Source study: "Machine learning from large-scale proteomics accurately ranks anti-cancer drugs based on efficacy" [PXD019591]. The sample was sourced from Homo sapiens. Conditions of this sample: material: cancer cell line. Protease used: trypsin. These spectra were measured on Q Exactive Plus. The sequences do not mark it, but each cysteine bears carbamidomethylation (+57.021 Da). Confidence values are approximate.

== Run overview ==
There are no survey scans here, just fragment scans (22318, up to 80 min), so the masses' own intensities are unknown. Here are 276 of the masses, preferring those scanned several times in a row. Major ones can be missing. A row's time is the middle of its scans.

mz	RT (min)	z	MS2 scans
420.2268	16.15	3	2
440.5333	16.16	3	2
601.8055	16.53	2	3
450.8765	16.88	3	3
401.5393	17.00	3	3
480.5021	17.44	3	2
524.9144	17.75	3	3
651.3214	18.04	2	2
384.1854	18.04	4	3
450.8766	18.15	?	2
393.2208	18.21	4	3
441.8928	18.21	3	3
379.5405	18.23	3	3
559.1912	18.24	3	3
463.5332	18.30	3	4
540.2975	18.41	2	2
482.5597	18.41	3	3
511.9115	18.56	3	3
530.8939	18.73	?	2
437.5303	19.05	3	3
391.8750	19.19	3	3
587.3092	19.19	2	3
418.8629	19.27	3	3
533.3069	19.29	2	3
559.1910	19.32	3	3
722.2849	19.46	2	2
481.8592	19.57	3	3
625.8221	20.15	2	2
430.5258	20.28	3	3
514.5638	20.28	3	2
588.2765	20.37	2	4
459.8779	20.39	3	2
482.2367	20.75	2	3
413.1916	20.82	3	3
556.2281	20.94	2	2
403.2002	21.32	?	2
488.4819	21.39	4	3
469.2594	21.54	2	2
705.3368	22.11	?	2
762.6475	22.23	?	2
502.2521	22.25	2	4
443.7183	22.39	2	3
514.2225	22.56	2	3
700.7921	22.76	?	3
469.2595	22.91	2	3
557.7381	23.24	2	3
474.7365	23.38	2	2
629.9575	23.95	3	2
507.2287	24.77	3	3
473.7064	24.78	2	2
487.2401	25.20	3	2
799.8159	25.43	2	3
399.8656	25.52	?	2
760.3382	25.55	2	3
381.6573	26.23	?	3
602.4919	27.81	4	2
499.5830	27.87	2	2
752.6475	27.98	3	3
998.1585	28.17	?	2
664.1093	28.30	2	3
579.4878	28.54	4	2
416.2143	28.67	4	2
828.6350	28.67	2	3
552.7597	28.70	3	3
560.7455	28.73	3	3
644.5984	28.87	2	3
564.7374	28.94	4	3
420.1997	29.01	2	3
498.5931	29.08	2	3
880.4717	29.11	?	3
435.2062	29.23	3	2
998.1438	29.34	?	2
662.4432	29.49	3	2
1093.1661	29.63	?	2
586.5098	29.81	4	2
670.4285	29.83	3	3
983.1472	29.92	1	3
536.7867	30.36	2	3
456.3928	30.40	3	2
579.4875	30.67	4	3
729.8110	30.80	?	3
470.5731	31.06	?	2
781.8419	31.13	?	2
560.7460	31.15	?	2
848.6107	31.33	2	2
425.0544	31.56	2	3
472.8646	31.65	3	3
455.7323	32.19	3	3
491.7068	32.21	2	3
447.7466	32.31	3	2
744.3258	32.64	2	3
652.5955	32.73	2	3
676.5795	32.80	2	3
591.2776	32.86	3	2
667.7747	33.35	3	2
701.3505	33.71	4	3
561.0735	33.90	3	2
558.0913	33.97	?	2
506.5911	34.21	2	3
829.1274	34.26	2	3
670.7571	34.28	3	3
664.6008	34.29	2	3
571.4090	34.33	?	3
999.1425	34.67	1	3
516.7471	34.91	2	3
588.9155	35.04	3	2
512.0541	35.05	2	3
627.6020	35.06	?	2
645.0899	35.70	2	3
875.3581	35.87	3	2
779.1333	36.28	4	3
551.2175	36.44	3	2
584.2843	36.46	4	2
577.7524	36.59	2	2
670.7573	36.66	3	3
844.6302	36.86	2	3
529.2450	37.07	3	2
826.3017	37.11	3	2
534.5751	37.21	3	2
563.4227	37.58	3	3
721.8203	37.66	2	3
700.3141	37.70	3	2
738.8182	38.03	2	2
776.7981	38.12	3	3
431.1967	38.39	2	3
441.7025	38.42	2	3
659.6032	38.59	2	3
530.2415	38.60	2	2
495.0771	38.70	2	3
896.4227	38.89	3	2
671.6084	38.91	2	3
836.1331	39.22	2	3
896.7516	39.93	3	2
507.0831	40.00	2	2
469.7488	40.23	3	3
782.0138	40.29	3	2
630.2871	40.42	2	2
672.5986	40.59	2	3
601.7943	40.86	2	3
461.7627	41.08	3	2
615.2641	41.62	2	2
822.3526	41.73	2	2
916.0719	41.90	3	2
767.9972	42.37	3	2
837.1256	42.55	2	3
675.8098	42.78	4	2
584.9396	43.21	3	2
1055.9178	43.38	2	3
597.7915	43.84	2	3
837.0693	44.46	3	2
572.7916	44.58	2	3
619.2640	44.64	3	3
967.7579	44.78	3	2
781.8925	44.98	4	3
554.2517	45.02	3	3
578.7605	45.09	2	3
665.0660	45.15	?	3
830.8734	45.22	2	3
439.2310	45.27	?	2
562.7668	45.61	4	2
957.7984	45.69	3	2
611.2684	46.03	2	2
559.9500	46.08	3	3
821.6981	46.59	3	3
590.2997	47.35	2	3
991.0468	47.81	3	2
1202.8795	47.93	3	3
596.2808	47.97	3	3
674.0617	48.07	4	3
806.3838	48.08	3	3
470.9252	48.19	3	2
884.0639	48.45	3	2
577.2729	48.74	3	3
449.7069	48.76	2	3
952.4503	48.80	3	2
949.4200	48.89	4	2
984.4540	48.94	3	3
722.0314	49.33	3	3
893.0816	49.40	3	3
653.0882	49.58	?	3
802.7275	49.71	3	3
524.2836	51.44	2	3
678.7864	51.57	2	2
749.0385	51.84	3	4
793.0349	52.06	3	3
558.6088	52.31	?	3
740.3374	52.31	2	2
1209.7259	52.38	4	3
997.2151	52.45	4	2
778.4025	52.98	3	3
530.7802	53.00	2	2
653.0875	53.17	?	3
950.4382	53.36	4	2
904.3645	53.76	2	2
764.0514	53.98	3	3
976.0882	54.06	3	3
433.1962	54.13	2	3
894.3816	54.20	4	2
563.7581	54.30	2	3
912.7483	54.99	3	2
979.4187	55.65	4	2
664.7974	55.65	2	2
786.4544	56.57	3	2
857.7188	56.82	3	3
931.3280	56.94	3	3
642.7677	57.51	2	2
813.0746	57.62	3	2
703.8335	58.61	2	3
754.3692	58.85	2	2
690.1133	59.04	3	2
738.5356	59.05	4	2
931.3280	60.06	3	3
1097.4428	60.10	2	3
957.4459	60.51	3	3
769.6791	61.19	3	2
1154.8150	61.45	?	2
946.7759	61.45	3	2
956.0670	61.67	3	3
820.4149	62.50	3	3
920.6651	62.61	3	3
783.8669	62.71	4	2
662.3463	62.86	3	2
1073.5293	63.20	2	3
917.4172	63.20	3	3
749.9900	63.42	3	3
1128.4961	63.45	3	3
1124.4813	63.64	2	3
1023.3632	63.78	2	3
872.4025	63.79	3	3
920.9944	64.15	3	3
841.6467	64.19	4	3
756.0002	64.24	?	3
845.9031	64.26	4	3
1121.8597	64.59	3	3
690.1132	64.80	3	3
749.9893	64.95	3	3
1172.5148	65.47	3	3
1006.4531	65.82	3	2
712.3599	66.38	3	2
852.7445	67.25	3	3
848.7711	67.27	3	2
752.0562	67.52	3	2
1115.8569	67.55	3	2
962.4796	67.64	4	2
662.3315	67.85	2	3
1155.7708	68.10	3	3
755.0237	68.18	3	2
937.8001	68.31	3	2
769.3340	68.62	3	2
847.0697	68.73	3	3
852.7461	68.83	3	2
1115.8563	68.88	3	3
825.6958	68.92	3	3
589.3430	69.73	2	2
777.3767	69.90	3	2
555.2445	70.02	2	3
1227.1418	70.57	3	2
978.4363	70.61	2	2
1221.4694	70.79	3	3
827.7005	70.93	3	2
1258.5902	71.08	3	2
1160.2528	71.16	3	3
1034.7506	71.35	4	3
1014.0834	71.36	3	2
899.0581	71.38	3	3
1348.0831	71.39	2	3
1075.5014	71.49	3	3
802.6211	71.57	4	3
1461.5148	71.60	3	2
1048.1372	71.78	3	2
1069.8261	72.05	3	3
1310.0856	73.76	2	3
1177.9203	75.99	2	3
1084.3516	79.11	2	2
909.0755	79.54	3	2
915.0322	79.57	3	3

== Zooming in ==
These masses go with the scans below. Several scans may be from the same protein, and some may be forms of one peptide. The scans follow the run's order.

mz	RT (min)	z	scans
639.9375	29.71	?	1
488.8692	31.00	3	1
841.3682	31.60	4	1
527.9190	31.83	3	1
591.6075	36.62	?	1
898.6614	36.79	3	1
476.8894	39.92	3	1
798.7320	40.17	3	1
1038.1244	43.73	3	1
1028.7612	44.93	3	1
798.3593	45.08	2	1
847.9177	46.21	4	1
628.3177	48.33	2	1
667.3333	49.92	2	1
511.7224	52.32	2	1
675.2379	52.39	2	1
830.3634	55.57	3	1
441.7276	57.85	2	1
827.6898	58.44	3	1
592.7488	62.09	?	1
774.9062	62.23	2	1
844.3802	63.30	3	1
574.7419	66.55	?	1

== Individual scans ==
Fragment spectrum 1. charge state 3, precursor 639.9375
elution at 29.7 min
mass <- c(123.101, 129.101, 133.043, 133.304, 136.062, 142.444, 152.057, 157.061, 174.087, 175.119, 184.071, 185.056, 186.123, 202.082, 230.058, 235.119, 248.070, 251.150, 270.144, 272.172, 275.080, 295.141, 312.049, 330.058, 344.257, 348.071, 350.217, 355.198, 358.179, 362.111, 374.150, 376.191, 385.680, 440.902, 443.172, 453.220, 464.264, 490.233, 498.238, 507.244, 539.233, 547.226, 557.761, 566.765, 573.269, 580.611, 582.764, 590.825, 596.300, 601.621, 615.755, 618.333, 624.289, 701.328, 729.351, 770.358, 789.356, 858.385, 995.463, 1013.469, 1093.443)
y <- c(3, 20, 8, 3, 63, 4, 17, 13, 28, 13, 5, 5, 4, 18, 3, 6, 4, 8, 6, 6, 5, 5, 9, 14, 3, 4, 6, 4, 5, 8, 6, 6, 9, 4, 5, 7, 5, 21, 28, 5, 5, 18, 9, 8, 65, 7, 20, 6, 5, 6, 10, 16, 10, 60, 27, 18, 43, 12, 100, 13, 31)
Assigned peaks: 175.119 y1 | 376.191 y3 | 490.233 y4 | 701.328 y6 | 1093.443 y9 | 547.226 y9++ | 615.755 y10++ | 202.082 b2 | 362.111 b3 | 358.179 y3-H2O | 770.358 y7-H3PO4 | 385.680 y7-H3PO4++ | 995.463 y9-H3PO4 | 498.238 y9-H3PO4++ | 566.765 y10-H3PO4++ | 184.071 b2-H2O | 185.056 b2-NH3 | 174.087 a2 | 230.058 internal SC-H2O | 235.119 internal HP | 248.070 internal SC | 251.150 internal LH | 275.080 internal CN | 350.217 internal VLH | 374.150 internal CNV | 464.264 internal NVLH | 133.043 imm. C(cam)
Matches:
1) NSCNVLHPQS(ph)PNNSNR 0.99
From: Probable helicase senataxin (SETX, Q7Z333)

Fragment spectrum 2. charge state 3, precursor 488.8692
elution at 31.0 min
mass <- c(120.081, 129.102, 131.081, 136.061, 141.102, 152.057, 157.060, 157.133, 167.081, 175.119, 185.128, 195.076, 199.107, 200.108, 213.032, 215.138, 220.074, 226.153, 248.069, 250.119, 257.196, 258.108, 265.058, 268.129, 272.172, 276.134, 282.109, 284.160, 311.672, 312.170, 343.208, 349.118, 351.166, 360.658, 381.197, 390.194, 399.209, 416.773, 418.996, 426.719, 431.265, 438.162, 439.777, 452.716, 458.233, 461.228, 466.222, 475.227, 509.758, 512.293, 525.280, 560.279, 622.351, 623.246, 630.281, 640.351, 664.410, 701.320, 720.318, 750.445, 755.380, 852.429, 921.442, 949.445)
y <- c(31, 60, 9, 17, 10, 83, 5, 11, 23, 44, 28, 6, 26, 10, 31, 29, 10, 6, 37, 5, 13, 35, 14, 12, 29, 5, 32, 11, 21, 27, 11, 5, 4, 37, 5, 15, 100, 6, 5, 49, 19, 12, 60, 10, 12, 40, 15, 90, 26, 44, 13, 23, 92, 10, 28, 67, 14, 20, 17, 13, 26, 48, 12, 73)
Assigned peaks: 175.119 y1 | 399.209 y3 | 200.108 y3++ | 512.293 y4 | 640.351 y5 | 755.380 y6 | 852.429 y7 | 426.719 y7++ | 248.069 b2 | 349.118 b3 | 381.197 y3-H2O | 311.672 y5-H2O++ | 461.228 y8-H3PO4++ | 509.758 y9-H3PO4++ | 560.279 y10-H3PO4++ | 220.074 a2 | 199.107 internal TP | 265.058 internal PS(ph)
Matches:
1) SCTPS(ph)PDQISHR 0.99
From: Zinc finger CCCH-type antiviral protein 1 (ZC3HAV1, Q7Z2W4)

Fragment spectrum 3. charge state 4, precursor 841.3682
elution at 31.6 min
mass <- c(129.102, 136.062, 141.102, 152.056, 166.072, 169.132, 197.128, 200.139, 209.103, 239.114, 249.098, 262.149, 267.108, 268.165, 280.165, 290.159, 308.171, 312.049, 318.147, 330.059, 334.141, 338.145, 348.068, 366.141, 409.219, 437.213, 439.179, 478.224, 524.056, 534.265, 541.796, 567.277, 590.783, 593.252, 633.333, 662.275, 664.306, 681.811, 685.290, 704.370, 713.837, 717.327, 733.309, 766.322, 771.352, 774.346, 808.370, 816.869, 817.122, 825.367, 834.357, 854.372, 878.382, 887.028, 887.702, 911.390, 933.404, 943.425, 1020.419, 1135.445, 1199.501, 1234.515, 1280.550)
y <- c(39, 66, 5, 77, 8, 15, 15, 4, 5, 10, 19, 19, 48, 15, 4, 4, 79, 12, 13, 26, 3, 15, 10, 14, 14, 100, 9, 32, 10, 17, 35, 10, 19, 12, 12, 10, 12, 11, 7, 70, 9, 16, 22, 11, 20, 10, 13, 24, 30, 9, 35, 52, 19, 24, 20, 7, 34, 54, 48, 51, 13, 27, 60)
Assigned peaks: 262.149 y2 | 478.224 y4 | 593.252 y5 | 766.322 y14++ | 887.028 y24+++ | 308.171 b3 | 437.213 b4 | 534.265 b5 | 633.333 b6 | 704.370 b7 | 662.275 y6-H3PO4 | 733.309 y7-H3PO4 | 834.357 y8-H3PO4 | 1020.419 y10-H3PO4 | 1135.445 y11-H3PO4 | 1234.515 y12-H3PO4 | 681.811 y13-H3PO4++ | 717.327 y14-H3PO4++ | 825.367 y16-H3PO4++ | 933.404 y18-H3PO4++ | 290.159 b3-H2O | 943.425 b18-NH3++ | 409.219 a4 | 816.869 precursor-H3PO4++++ | 169.132 internal PV-CO | 197.128 internal PV | 200.139 internal AK | 209.103 internal AH | 239.114 internal HE-CO | 249.098 internal HE-H2O | 267.108 internal HE | 268.165 internal PVA | 338.145 internal AHE | 439.179 internal PPED | 567.277 internal PPEDK | 817.122 precursor-H3PO4++++ iso1
Matches:
1) VAHEPVAPPEDKESESEAKVDGETAS(ph)DSESR 0.95
From: Phosphatidate cytidylyltransferase 2 (CDS2, O95674)

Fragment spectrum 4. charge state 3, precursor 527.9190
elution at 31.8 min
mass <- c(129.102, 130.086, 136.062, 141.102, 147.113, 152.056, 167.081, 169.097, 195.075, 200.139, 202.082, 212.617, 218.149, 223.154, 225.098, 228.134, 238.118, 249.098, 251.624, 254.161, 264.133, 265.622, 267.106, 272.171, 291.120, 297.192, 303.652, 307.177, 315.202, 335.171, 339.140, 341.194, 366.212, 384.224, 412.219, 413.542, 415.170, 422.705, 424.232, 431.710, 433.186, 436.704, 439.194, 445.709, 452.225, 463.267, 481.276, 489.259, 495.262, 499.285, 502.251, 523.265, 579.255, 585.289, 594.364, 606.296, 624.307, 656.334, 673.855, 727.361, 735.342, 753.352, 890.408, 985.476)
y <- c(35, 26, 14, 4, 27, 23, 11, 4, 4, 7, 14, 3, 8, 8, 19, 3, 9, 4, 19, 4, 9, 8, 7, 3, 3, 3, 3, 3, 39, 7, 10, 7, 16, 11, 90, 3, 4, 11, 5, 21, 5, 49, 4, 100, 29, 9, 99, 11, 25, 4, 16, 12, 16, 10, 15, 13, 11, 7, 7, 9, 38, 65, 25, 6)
Assigned peaks: 147.113 y1 | 218.149 y2 | 315.202 y3 | 579.255 y5 | 225.098 b2 | 339.140 b3 | 452.225 b4 | 523.265 b5 | 624.307 b6 | 753.352 b7 | 890.408 b8 | 445.709 b8++ | 502.251 b9++ | 129.102 y1-H2O | 130.086 y1-NH3 | 200.139 y2-H2O | 297.192 y3-H2O | 384.224 y4-H3PO4 | 481.276 y5-H3PO4 | 594.364 y6-H3PO4 | 366.212 y7-H3PO4++ | 673.855 y13-H3PO4++ | 606.296 b6-H2O | 303.652 b6-H2O++ | 735.342 b7-H2O | 436.704 b8-H2O++ | 985.476 b9-H2O | 585.289 b11-H3PO4++ | 424.232 a4 | 495.262 precursor-H3PO4+++ | 141.102 internal PA-CO | 169.097 internal PA | 202.082 internal SN | 228.134 internal NI | 439.194 internal ATEH
Matches:
1) HSNIATEHIPS(ph)PAK 0.99
From: Hydroxymethylglutaryl-CoA synthase, cytoplasmic (HMGCS1, Q01581)

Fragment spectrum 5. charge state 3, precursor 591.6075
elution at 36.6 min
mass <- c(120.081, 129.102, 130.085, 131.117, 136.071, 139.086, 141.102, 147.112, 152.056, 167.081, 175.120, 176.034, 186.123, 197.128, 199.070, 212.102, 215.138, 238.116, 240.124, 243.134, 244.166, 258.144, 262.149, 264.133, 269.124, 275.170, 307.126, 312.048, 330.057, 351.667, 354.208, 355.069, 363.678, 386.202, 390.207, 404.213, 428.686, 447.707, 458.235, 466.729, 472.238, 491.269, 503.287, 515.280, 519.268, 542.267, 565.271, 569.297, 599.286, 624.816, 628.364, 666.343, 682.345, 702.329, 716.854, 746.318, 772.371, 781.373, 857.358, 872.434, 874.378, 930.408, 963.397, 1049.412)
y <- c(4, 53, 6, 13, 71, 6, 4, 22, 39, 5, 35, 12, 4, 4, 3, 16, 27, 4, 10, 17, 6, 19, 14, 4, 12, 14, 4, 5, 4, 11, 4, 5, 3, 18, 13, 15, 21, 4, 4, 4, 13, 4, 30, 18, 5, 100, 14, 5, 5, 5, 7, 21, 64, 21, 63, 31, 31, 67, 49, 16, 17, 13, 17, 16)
Assigned peaks: 147.112 y1 | 275.170 y2 | 404.213 y3 | 666.343 y5 | 569.297 y9++ | 682.345 y11++ | 243.134 b2 | 129.102 y1-H2O | 130.085 y1-NH3 | 258.144 y2-NH3 | 386.202 y3-H2O | 624.816 y10-H2O++ | 716.854 y12-H3PO4++ | 781.373 y13-H3PO4++ | 215.138 a2
Matches:
1) IES(ph)PERTDVYVEQK 0.98
From: Zinc finger and BTB domain-containing protein 34 (ZBTB34, Q8NCN2)

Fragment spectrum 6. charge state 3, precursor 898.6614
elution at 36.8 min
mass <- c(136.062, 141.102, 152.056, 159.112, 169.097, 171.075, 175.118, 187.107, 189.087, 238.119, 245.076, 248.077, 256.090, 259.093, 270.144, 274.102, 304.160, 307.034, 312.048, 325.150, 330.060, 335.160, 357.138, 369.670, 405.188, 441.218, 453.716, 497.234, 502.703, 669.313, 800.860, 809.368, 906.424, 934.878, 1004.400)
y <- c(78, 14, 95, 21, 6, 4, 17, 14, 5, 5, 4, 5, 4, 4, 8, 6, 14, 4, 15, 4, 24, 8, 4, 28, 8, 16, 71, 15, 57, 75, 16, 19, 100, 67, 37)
Assigned peaks: 175.118 y1 | 304.160 y2 | 441.218 y3 | 669.313 y5 | 335.160 y5++ | 1004.400 y8 | 502.703 y8++ | 187.107 b2 | 369.670 y6-H3PO4++ | 809.368 y7-H3PO4 | 405.188 y7-H3PO4++ | 906.424 y8-H3PO4 | 453.716 y8-H3PO4++ | 497.234 y9-H3PO4++ | 934.878 y17-H3PO4++ | 169.097 b2-H2O | 270.144 b3-H2O | 159.112 a2 | 171.075 internal ST-H2O | 189.087 internal ST | 245.076 internal ED | 256.090 internal TGD-H2O | 259.093 internal EE | 274.102 internal TGD
Matches:
1) VSTGDTS(ph)PCGTEEDSSPAS(ph)PMHER 0.75
2) VSTGDT(ph)SPCGTEEDSSPAS(ph)PMHER 0.05
From: Uncharacterized protein KIAA0930 (KIAA0930, Q6ICG6)

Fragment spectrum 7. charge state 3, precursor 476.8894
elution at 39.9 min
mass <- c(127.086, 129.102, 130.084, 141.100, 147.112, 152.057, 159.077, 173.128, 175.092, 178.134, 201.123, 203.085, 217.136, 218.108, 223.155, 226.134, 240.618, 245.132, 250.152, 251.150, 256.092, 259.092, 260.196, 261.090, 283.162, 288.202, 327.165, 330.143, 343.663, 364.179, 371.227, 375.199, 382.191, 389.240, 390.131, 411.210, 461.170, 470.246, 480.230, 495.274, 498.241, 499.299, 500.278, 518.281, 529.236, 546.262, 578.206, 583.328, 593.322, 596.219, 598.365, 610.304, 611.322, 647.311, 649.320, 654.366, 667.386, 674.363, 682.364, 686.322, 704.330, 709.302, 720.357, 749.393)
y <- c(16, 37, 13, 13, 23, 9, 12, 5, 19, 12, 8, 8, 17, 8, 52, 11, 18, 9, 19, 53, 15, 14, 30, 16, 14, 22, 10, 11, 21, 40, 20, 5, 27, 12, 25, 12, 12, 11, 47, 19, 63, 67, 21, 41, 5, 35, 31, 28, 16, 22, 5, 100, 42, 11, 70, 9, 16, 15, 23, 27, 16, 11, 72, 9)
Assigned peaks: 147.112 y1 | 260.196 y2 | 389.240 y3 | 518.281 y4 | 649.320 y5 | 720.357 y6 | 596.219 b5 | 709.302 b6 | 129.102 y1-H2O | 130.084 y1-NH3 | 371.227 y3-H2O | 411.210 b4-H3PO4 | 498.241 b5-H3PO4 | 578.206 b5-H2O | 611.322 b6-H3PO4 | 682.364 b7-H3PO4 | 390.131 internal MEE | 461.170 internal AMEE
Matches:
1) S(ph)RQGSLAMEELK 0.98
From: Leukosialin (SPN, P16150)
Apparently also in the isolation window: HIMIDLGTGNNNK, 3+, precursor 476.24. Ions: 251.150 b2 | 375.199 y3 | 382.191 b3 | 495.274 b4 | 546.262 y5 | 610.304 b5 | 647.311 y6 | 704.330 y7

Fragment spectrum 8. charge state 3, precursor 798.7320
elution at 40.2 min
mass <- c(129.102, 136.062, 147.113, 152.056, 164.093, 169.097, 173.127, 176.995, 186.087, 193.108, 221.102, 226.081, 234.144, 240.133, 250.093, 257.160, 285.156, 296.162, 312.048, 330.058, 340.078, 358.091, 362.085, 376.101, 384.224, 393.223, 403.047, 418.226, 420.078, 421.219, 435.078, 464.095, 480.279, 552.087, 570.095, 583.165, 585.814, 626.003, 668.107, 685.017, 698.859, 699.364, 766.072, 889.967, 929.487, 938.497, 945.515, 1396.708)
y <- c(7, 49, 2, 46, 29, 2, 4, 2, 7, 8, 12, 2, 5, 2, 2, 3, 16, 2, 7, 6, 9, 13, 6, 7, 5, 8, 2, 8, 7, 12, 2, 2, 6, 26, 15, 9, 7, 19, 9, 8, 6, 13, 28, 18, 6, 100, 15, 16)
Assigned peaks: 147.113 y1 | 234.144 y2 | 418.226 y4 | 585.814 y12++ | 1396.708 y14 | 698.859 y14++ | 889.967 y18++ | 938.497 y19++ | 129.102 y1-H2O | 929.487 y19-H2O++ | 421.219 b4-H3PO4 | 766.072 precursor-H3PO4+++ | 480.279 internal PPTIA
Matches:
1) S(ph)LTHPPTIAPEGSRPQGGLPSSK 0.75
2) SLT(ph)HPPTIAPEGSRPQGGLPSSK 0.15
From: Probable helicase senataxin (SETX, Q7Z333)

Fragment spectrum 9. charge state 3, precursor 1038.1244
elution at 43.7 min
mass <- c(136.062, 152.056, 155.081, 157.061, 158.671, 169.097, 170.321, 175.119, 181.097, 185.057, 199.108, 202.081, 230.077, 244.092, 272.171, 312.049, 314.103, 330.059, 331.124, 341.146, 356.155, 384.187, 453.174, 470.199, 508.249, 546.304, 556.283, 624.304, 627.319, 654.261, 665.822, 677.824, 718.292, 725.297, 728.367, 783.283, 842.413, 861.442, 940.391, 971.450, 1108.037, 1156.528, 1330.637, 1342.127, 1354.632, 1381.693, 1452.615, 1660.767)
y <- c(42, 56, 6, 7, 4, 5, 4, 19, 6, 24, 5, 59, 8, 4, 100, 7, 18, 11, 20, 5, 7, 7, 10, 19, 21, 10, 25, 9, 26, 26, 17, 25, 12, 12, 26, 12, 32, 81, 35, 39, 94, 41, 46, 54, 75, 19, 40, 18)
Assigned peaks: 175.119 y1 | 272.171 y2 | 654.261 y5 | 725.297 y6 | 940.391 y8 | 1452.615 y13 | 202.081 b2 | 331.124 b3 | 1660.767 b16 | 556.283 y5-H3PO4 | 627.319 y6-H3PO4 | 728.367 y7-H3PO4 | 842.413 y8-H3PO4 | 971.450 y9-H3PO4 | 1156.528 y11-H3PO4 | 1354.632 y13-H3PO4 | 677.824 y13-H3PO4++ | 718.292 y13-NH3++ | 1108.037 y21-H3PO4++ | 185.057 b2-NH3 | 314.103 b3-NH3 | 783.283 b8-NH3 | 181.097 internal PT-H2O | 199.108 internal PT | 244.092 internal NE | 341.146 internal NEP | 356.155 internal PSGN | 384.187 internal PTNA | 470.199 internal PSGNN | 546.304 internal PPTHL
Matches:
1) SNEPSGNNPPTHLSLDPTNAENTASQS(ph)PR 0.80
2) SNEPSGNNPPTHLSLDPTNAENTAS(ph)QSPR 0.10
From: Death domain-associated protein 6 (DAXX, Q9UER7)

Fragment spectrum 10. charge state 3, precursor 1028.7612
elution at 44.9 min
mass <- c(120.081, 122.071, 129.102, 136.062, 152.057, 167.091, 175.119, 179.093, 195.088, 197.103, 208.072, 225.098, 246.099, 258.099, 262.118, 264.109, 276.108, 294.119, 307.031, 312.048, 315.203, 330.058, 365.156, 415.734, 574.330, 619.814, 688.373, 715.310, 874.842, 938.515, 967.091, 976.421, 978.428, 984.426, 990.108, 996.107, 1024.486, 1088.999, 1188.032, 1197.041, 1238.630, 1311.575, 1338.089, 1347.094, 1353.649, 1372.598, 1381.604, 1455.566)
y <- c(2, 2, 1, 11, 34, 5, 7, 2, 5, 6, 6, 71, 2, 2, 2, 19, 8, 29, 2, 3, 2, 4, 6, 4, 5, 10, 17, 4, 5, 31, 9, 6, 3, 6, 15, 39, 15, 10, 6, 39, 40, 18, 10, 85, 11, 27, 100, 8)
Assigned peaks: 175.119 y1 | 574.330 y5 | 688.373 y6 | 938.515 y8 | 1238.630 y12 | 619.814 y12++ | 1353.649 y13 | 1024.486 y18++ | 1088.999 y19++ | 1197.041 y21++ | 1311.575 y23++ | 1347.094 y24++ | 225.098 b2 | 1188.032 y21-H2O++ | 1338.089 y24-H2O++ | 1381.604 y25-H3PO4++ | 294.119 b3-H3PO4 | 365.156 b4-H3PO4 | 874.842 b15-H3PO4++ | 197.103 a2 | 996.107 precursor-H3PO4+++ | 120.081 imm. F
Matches:
1) SHS(ph)ANDSEEFFREDDGGADLHNATNLR 0.85
From: Uncharacterized protein KIAA0930 (KIAA0930, Q6ICG6)

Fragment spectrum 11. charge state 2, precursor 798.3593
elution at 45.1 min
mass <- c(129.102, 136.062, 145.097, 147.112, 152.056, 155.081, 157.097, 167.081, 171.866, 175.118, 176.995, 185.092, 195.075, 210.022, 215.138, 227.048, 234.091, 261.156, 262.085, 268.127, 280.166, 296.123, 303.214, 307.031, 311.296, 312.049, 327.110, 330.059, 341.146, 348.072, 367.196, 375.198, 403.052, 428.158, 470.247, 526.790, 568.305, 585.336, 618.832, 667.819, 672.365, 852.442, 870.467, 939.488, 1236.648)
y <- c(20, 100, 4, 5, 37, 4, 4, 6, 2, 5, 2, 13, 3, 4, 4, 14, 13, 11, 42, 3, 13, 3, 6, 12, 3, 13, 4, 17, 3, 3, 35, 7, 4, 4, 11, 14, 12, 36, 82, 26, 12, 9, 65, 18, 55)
Assigned peaks: 147.112 y1 | 261.156 y2 | 375.198 y3 | 585.336 y5 | 672.365 y6 | 870.467 y8 | 667.819 y12++ | 262.085 b2 | 129.102 y1-H2O | 568.305 y5-NH3 | 939.488 y9-H3PO4 | 470.247 y9-H3PO4++ | 526.790 y10-H3PO4++ | 1236.648 y12-H3PO4 | 618.832 y12-H3PO4++ | 428.158 b4-H2O | 234.091 a2 | 157.097 internal PS-CO | 167.081 internal PS-H2O | 185.092 internal PS
Matches:
1) TCPSLS(ph)PTSPLNNK 0.99
From: E3 SUMO-protein ligase PIAS1 (PIAS1, O75925)

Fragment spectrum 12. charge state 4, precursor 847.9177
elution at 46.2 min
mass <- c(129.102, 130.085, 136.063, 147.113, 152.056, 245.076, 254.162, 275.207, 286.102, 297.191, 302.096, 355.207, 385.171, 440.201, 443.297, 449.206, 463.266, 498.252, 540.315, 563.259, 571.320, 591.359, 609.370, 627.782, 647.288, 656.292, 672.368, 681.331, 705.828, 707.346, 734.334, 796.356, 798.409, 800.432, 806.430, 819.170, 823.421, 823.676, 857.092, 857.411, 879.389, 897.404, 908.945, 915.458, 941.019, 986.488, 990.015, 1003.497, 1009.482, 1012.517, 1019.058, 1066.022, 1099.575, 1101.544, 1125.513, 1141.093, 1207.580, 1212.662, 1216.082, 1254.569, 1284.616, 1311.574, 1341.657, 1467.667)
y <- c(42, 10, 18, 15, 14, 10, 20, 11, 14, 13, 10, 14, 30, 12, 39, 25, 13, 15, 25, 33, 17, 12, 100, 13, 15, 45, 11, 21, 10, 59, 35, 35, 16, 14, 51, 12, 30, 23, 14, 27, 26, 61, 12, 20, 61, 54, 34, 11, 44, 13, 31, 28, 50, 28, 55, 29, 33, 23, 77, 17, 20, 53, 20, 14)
Assigned peaks: 147.113 y1 | 275.207 y2 | 443.297 y4 | 707.346 y6 | 990.015 y18++ | 254.162 b2 | 355.207 b3 | 681.331 b6 | 796.356 b7 | 897.404 b8 | 449.206 b8++ | 1125.513 b10 | 563.259 b10++ | 1254.569 b11 | 627.782 b11++ | 1311.574 b12 | 656.292 b12++ | 705.828 b13++ | 1467.667 b14 | 734.334 b14++ | 908.945 b17++ | 1009.482 b19++ | 1066.022 b20++ | 1101.544 b21++ | 1341.657 b25++ | 129.102 y1-H2O | 130.085 y1-NH3 | 609.370 y6-H3PO4 | 806.430 y15-H3PO4++ | 941.019 y18-H3PO4++ | 1019.058 y20-H3PO4++ | 1141.093 y22-H3PO4++ | 879.389 b8-H2O | 440.201 b8-H2O++ | 647.288 b12-H2O++ | 1207.580 b23-H2O++ | 823.421 precursor-H3PO4++++ | 245.076 internal DE | 297.191 internal PAK | 302.096 internal DEG | 823.676 precursor-H3PO4++++ iso1
Matches:
1) RPTPNDDTLDEGVGLVHSNIATEHIPS(ph)PAKK 0.98
From: Hydroxymethylglutaryl-CoA synthase, cytoplasmic (HMGCS1, Q01581)

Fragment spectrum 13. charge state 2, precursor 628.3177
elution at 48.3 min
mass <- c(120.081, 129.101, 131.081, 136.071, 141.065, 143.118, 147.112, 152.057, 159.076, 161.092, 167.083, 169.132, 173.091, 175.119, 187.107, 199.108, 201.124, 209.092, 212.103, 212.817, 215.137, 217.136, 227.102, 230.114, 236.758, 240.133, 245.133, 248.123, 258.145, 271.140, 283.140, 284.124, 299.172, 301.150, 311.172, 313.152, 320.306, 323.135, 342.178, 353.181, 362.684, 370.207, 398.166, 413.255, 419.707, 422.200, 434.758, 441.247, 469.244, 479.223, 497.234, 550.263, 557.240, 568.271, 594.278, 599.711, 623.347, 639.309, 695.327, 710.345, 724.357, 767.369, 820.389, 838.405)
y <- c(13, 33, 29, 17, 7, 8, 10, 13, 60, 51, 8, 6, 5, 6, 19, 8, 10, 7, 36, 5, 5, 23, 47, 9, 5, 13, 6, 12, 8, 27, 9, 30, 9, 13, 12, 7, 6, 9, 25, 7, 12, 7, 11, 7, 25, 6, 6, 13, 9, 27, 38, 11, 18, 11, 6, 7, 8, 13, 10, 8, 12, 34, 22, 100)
Assigned peaks: 161.092 y2 | 248.123 y3 | 212.103 b3 | 398.166 b5 | 497.234 b6 | 568.271 b7 | 639.309 b8 | 767.369 b9 | 838.405 b10 | 230.114 y3-H2O | 301.150 y4-H2O | 323.135 b4-H2O | 479.223 b6-H2O | 550.263 b7-H2O | 820.389 b10-H2O | 240.133 internal VAS-H2O | 258.145 internal VAS | 271.140 internal AAQ | 284.124 internal GPE | 299.172 internal QAV | 342.178 internal AAQA | 370.207 internal VAAQ
Matches:
1) GGPEGVAAQAVASAA 0.99
From: SWI/SNF-related matrix-associated actin-dependent regulator of chromatin subfamily A member 5 (SMARCA5, O60264)

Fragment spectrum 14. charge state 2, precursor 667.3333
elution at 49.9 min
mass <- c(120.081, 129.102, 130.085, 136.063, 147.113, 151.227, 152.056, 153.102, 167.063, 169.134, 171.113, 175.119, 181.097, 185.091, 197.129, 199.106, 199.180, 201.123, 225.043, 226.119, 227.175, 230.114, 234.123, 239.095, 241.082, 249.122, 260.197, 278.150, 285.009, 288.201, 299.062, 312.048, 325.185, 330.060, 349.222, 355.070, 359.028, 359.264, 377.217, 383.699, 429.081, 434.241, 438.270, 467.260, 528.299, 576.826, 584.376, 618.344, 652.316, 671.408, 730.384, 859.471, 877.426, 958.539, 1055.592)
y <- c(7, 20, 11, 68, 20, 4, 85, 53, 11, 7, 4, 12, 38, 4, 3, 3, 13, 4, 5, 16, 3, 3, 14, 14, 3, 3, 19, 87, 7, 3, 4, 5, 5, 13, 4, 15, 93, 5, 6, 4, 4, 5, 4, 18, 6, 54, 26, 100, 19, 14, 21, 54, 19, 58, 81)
Assigned peaks: 147.113 y1 | 260.197 y2 | 359.264 y3 | 584.376 y5 | 671.408 y6 | 859.471 y8 | 958.539 y9 | 1055.592 y10 | 528.299 y10++ | 576.826 y11++ | 129.102 y1-H2O | 130.085 y1-NH3 | 181.097 b2-H3PO4 | 278.150 b3-H3PO4 | 377.217 b4-H3PO4 | 434.241 b5-H3PO4 | 652.316 b7-H3PO4 | 877.426 b9-H3PO4 | 618.344 precursor-H3PO4++ | 169.134 internal PV-CO | 185.091 internal SP | 197.129 internal PV | 226.119 internal PQ | 325.185 internal PQV | 438.270 internal PQVL
Matches:
1) T(ph)PPVGMSPQVLK 0.99
From: Kinesin-like protein KIF26B (KIF26B, Q2KJY2)

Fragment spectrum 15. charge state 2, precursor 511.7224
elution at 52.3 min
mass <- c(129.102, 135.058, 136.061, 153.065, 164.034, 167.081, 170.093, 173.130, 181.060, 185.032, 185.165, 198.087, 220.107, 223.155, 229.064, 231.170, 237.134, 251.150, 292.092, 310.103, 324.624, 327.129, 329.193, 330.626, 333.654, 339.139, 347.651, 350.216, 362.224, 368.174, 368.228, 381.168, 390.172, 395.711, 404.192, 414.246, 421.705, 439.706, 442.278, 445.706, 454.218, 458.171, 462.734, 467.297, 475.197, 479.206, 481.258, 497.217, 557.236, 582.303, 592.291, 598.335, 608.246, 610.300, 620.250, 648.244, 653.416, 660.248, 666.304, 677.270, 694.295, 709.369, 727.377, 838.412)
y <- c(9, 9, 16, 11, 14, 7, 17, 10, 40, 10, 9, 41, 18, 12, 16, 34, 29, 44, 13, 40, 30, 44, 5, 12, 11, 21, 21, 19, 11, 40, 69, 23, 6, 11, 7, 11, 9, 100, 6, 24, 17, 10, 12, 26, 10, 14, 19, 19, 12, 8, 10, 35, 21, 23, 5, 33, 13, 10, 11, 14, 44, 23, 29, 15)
Assigned peaks: 231.170 y2 | 368.228 y3 | 467.297 y4 | 598.335 y5 | 727.377 y6 | 350.216 y3-H2O | 709.369 y6-H2O | 838.412 y7-NH3 | 198.087 b2-H3PO4 | 327.129 b3-H3PO4 | 458.171 b4-H3PO4 | 557.236 b5-H3PO4 | 694.295 b6-H3PO4 | 347.651 b6-H3PO4++ | 404.192 b7-H3PO4++ | 462.734 precursor-H3PO4++ | 368.174 internal MVH | 481.258 internal MVHL | 497.217 internal EMVH
Matches:
1) S(ph)QEMVHLV 0.99
From: CD44 antigen (CD44, P16070)

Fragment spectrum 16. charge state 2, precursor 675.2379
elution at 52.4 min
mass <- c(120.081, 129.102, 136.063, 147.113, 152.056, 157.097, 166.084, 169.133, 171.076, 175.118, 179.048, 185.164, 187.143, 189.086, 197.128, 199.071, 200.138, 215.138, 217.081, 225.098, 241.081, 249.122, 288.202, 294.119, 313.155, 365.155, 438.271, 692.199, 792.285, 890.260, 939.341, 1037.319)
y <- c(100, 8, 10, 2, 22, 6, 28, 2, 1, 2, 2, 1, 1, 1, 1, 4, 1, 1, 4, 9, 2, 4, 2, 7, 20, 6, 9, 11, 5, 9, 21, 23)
Assigned peaks: 166.084 y1 | 313.155 y2 | 225.098 b2 | 692.199 b6 | 1037.319 b9 | 294.119 b3-H3PO4 | 365.155 b4-H3PO4 | 890.260 b8-H2O | 939.341 b9-H3PO4 | 189.086 internal SE-CO | 199.071 internal SE-H2O | 217.081 internal SE | 120.081 imm. F
Matches:
1) SHS(ph)ANDSEEFF 0.95
From: Uncharacterized protein KIAA0930 (KIAA0930, Q6ICG6)

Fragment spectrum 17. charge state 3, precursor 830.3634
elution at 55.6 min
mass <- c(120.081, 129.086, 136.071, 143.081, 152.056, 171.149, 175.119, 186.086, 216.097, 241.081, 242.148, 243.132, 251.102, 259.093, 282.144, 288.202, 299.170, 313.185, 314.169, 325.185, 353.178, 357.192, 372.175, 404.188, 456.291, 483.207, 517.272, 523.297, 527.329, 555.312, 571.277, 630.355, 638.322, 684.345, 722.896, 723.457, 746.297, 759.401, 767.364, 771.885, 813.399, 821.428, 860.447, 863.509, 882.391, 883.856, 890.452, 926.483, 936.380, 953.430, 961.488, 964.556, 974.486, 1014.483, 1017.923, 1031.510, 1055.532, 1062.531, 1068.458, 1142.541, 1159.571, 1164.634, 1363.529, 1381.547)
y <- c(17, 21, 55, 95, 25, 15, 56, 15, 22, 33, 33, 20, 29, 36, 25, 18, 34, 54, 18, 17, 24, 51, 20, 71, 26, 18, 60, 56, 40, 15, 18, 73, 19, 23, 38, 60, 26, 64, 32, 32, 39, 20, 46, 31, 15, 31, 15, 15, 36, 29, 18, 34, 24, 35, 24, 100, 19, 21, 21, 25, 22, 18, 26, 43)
Assigned peaks: -
Matches: no confident match

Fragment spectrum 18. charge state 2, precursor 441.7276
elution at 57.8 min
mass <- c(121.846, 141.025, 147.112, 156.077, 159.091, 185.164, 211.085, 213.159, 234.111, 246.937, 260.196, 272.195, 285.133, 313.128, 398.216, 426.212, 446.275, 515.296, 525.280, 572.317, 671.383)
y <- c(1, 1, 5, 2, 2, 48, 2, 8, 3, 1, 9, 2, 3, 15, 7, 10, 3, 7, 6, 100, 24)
Assigned peaks: 147.112 y1 | 260.196 y2 | 446.275 y3 | 213.159 b2 | 515.296 y4-H3PO4 | 572.317 y5-H3PO4 | 671.383 y6-H3PO4 | 525.280 b5-H3PO4 | 185.164 a2 | 159.091 imm. W
Matches:
1) LVGS(ph)WLK 0.99
From: Uncharacterized protein KIAA0930 (KIAA0930, Q6ICG6)

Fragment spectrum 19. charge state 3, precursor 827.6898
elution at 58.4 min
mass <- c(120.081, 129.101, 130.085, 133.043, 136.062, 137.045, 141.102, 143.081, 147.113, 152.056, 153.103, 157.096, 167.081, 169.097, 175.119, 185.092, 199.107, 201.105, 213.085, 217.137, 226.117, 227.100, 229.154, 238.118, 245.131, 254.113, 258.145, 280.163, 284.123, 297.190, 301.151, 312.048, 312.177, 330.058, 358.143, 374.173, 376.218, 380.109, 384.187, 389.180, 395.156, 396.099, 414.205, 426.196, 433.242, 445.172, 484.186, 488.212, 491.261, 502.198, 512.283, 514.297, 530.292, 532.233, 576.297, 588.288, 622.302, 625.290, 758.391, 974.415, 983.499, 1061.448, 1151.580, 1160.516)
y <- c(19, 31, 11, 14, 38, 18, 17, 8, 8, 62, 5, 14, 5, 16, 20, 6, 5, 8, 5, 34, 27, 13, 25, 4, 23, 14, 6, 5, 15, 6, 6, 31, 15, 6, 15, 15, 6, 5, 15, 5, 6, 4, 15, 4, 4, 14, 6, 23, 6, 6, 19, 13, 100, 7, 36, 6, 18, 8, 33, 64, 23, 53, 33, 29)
Assigned peaks: 147.113 y1 | 376.218 y3 | 433.242 y4 | 530.292 y5 | 758.391 y7 | 625.290 y12++ | 245.131 b2 | 374.173 b3 | 129.101 y1-H2O | 130.085 y1-NH3 | 258.145 y2-NH3 | 512.283 y5-H2O | 414.205 y8-H3PO4++ | 983.499 y10-H3PO4 | 532.233 y10-H2O++ | 1151.580 y12-H3PO4 | 576.297 y12-H3PO4++ | 217.137 a2 | 226.117 internal PAG | 284.123 internal PEG | 358.143 internal PME | 384.187 internal PGTQ | 396.099 internal S(ph)PM | 445.172 internal SPME | 502.198 internal PEGMS
Matches:
1) MLEPEGMSPMEPAGVS(ph)PMPGTQK 0.90
From: Condensin-2 complex subunit H2 (NCAPH2, Q6IBW4)

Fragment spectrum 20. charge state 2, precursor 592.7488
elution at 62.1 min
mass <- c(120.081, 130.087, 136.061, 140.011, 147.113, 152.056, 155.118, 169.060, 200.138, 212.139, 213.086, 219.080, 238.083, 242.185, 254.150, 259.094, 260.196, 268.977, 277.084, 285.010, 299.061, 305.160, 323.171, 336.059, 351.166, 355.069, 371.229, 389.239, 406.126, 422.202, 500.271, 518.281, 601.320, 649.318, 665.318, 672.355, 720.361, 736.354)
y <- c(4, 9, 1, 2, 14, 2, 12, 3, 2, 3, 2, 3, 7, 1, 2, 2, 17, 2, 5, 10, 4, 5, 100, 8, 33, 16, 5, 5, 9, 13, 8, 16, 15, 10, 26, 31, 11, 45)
Relative to scan 7, the neutral mass is about 244.16 Da lighter. Shared peaks include scan 7's y1, y2, y3 and y4.
Assigned peaks: 147.113 y1 | 260.196 y2 | 389.239 y3 | 518.281 y4 | 665.318 y5 | 736.354 y6 | 169.060 b2 | 336.059 b3 | 130.087 y1-NH3 | 242.185 y2-H2O | 371.229 y3-H2O | 500.271 y4-H2O | 601.320 y5-CH4SO | 672.355 y6-CH4SO | 238.083 b3-H3PO4 | 351.166 b4-H3PO4 | 422.202 b5-H3PO4 | 219.080 internal AM(ox) | 259.094 internal EE | 277.084 internal M(ox)E | 406.126 internal M(ox)EE
Matches:
1) (pyro)-QGS(ph)LAM(ox)EELK 0.99
From: Leukosialin (SPN, P16150)

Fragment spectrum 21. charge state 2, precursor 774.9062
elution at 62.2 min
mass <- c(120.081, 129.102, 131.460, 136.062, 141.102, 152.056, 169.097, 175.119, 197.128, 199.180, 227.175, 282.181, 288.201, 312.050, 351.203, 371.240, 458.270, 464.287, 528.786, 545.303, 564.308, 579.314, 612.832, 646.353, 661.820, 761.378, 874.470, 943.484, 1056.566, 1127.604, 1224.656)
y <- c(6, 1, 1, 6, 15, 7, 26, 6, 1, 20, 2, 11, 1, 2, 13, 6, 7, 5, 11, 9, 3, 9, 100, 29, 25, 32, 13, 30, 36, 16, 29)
Assigned peaks: 175.119 y1 | 371.240 y3 | 458.270 y4 | 545.303 y5 | 646.353 y6 | 761.378 y7 | 874.470 y8 | 661.820 y12++ | 227.175 b2 | 943.484 y9-H3PO4 | 1056.566 y10-H3PO4 | 528.786 y10-H3PO4++ | 1127.604 y11-H3PO4 | 564.308 y11-H3PO4++ | 1224.656 y12-H3PO4 | 612.832 y12-H3PO4++ | 199.180 a2 | 141.102 internal PA-CO | 169.097 internal PA | 197.128 internal PV | 282.181 internal IPA
Matches:
1) LIPALS(ph)LDTSSPVR 0.99
From: Kinesin-like protein KIF26B (KIF26B, Q2KJY2)

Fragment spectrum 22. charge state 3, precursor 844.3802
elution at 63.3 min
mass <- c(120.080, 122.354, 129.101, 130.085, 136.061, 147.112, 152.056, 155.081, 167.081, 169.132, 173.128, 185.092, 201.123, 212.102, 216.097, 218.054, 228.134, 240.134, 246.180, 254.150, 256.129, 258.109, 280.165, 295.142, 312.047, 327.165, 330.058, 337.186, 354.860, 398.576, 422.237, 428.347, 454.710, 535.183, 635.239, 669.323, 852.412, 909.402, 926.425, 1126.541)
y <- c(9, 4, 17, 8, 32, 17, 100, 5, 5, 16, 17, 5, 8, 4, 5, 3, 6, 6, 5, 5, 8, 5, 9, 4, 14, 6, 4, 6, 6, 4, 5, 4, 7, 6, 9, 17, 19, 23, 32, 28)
Assigned peaks: 147.112 y1 | 246.180 y2 | 669.323 y5 | 926.425 y7 | 1126.541 y9 | 240.134 b2 | 635.239 b5 | 129.101 y1-H2O | 130.085 y1-NH3 | 909.402 y7-NH3 | 454.710 y7-H2O++ | 155.081 b3-H3PO4++ | 422.237 b4-H3PO4 | 852.412 b8-H3PO4 | 254.150 internal GPV | 120.080 imm. F
Matches:
1) (pyro)-QKS(ph)LDSDLSDGPVTVQEFM(ox)EVK 0.40
2) (pyro)-QKSLDS(ph)DLSDGPVTVQEFM(ox)EVK 0.30
3) (pyro)-QKSLDSDLS(ph)DGPVTVQEFM(ox)EVK 0.15
From: ARF GTPase-activating protein GIT2 (GIT2, Q14161)

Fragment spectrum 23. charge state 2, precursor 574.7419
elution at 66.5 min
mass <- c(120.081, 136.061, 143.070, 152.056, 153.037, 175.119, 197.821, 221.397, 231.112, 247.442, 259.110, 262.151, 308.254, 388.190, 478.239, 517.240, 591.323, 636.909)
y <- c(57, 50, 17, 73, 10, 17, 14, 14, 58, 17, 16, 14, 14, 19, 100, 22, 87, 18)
Assigned peaks: 175.119 y1 | 262.151 y2 | 259.110 b2 | 478.239 y4-H3PO4 | 591.323 y5-H3PO4 | 231.112 a2 | 120.081 imm. F
Matches:
1) (pyro)-QFSNIS(ph)FSR 0.90
From: Trinucleotide repeat-containing gene 6A protein (TNRC6A, Q8NDV7)

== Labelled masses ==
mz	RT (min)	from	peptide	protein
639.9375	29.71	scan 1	NSCNVLHPQS(ph)PNNSNR	SETX
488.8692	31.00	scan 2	SCTPS(ph)PDQISHR	ZC3HAV1
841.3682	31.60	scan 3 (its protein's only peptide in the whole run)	VAHEPVAPPEDKESESEAKVDGETAS(ph)DSESR	CDS2 (rests on one peptide)
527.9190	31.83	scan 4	HSNIATEHIPS(ph)PAK	HMGCS1
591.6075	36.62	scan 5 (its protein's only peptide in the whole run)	IES(ph)PERTDVYVEQK	ZBTB34 (rests on one peptide)
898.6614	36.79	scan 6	VSTGDTS(ph)PCGTEEDSSPAS(ph)PMHER (site uncertain)	KIAA0930
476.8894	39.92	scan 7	S(ph)RQGSLAMEELK	SPN
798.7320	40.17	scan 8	S(ph)LTHPPTIAPEGSRPQGGLPSSK (site uncertain)	SETX
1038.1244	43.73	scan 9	SNEPSGNNPPTHLSLDPTNAENTASQS(ph)PR (site uncertain)	DAXX
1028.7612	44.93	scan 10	SHS(ph)ANDSEEFFREDDGGADLHNATNLR	KIAA0930
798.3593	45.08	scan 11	TCPSLS(ph)PTSPLNNK	PIAS1
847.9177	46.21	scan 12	RPTPNDDTLDEGVGLVHSNIATEHIPS(ph)PAKK	HMGCS1
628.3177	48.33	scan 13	GGPEGVAAQAVASAA	SMARCA5
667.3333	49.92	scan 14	T(ph)PPVGMSPQVLK	KIF26B
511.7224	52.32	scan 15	S(ph)QEMVHLV	CD44
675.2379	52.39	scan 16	SHS(ph)ANDSEEFF	KIAA0930
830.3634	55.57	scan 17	not assigned	-
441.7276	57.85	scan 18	LVGS(ph)WLK	KIAA0930
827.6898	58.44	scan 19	MLEPEGMSPMEPAGVS(ph)PMPGTQK	NCAPH2
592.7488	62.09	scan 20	(pyro)-QGS(ph)LAM(ox)EELK	SPN
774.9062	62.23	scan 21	LIPALS(ph)LDTSSPVR	KIF26B
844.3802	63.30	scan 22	(pyro)-QKS(ph)LDSDLSDGPVTVQEFM(ox)EVK (site uncertain)	GIT2
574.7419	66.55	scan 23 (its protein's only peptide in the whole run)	(pyro)-QFSNIS(ph)FSR	TNRC6A (rests on one peptide)

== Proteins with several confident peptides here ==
- Scans 1 and 8: 2 peptides of Probable helicase senataxin (SETX, Q7Z333). These scans cover residues 1654-1669 and 2472-2494 of its 2677 residues.
- Scans 4 and 12: 2 peptides of Hydroxymethylglutaryl-CoA synthase, cytoplasmic (HMGCS1, Q01581). These scans cover residues 469-499 of its 520 residues.
- Scans 6, 10, 16 and 18: 4 peptides of Uncharacterized protein KIAA0930 (KIAA0930, Q6ICG6). These scans cover residues 261-284, 322-348 and 359-365 of its 404 residues.
- Scans 7 and 20: 2 peptides of Leukosialin (SPN, P16150). These scans cover residues 351-362 of its 400 residues.
- Scans 14 and 21: 2 peptides of Kinesin-like protein KIF26B (KIF26B, Q2KJY2). These scans cover residues 1126-1137 and 1948-1961 of its 2108 residues.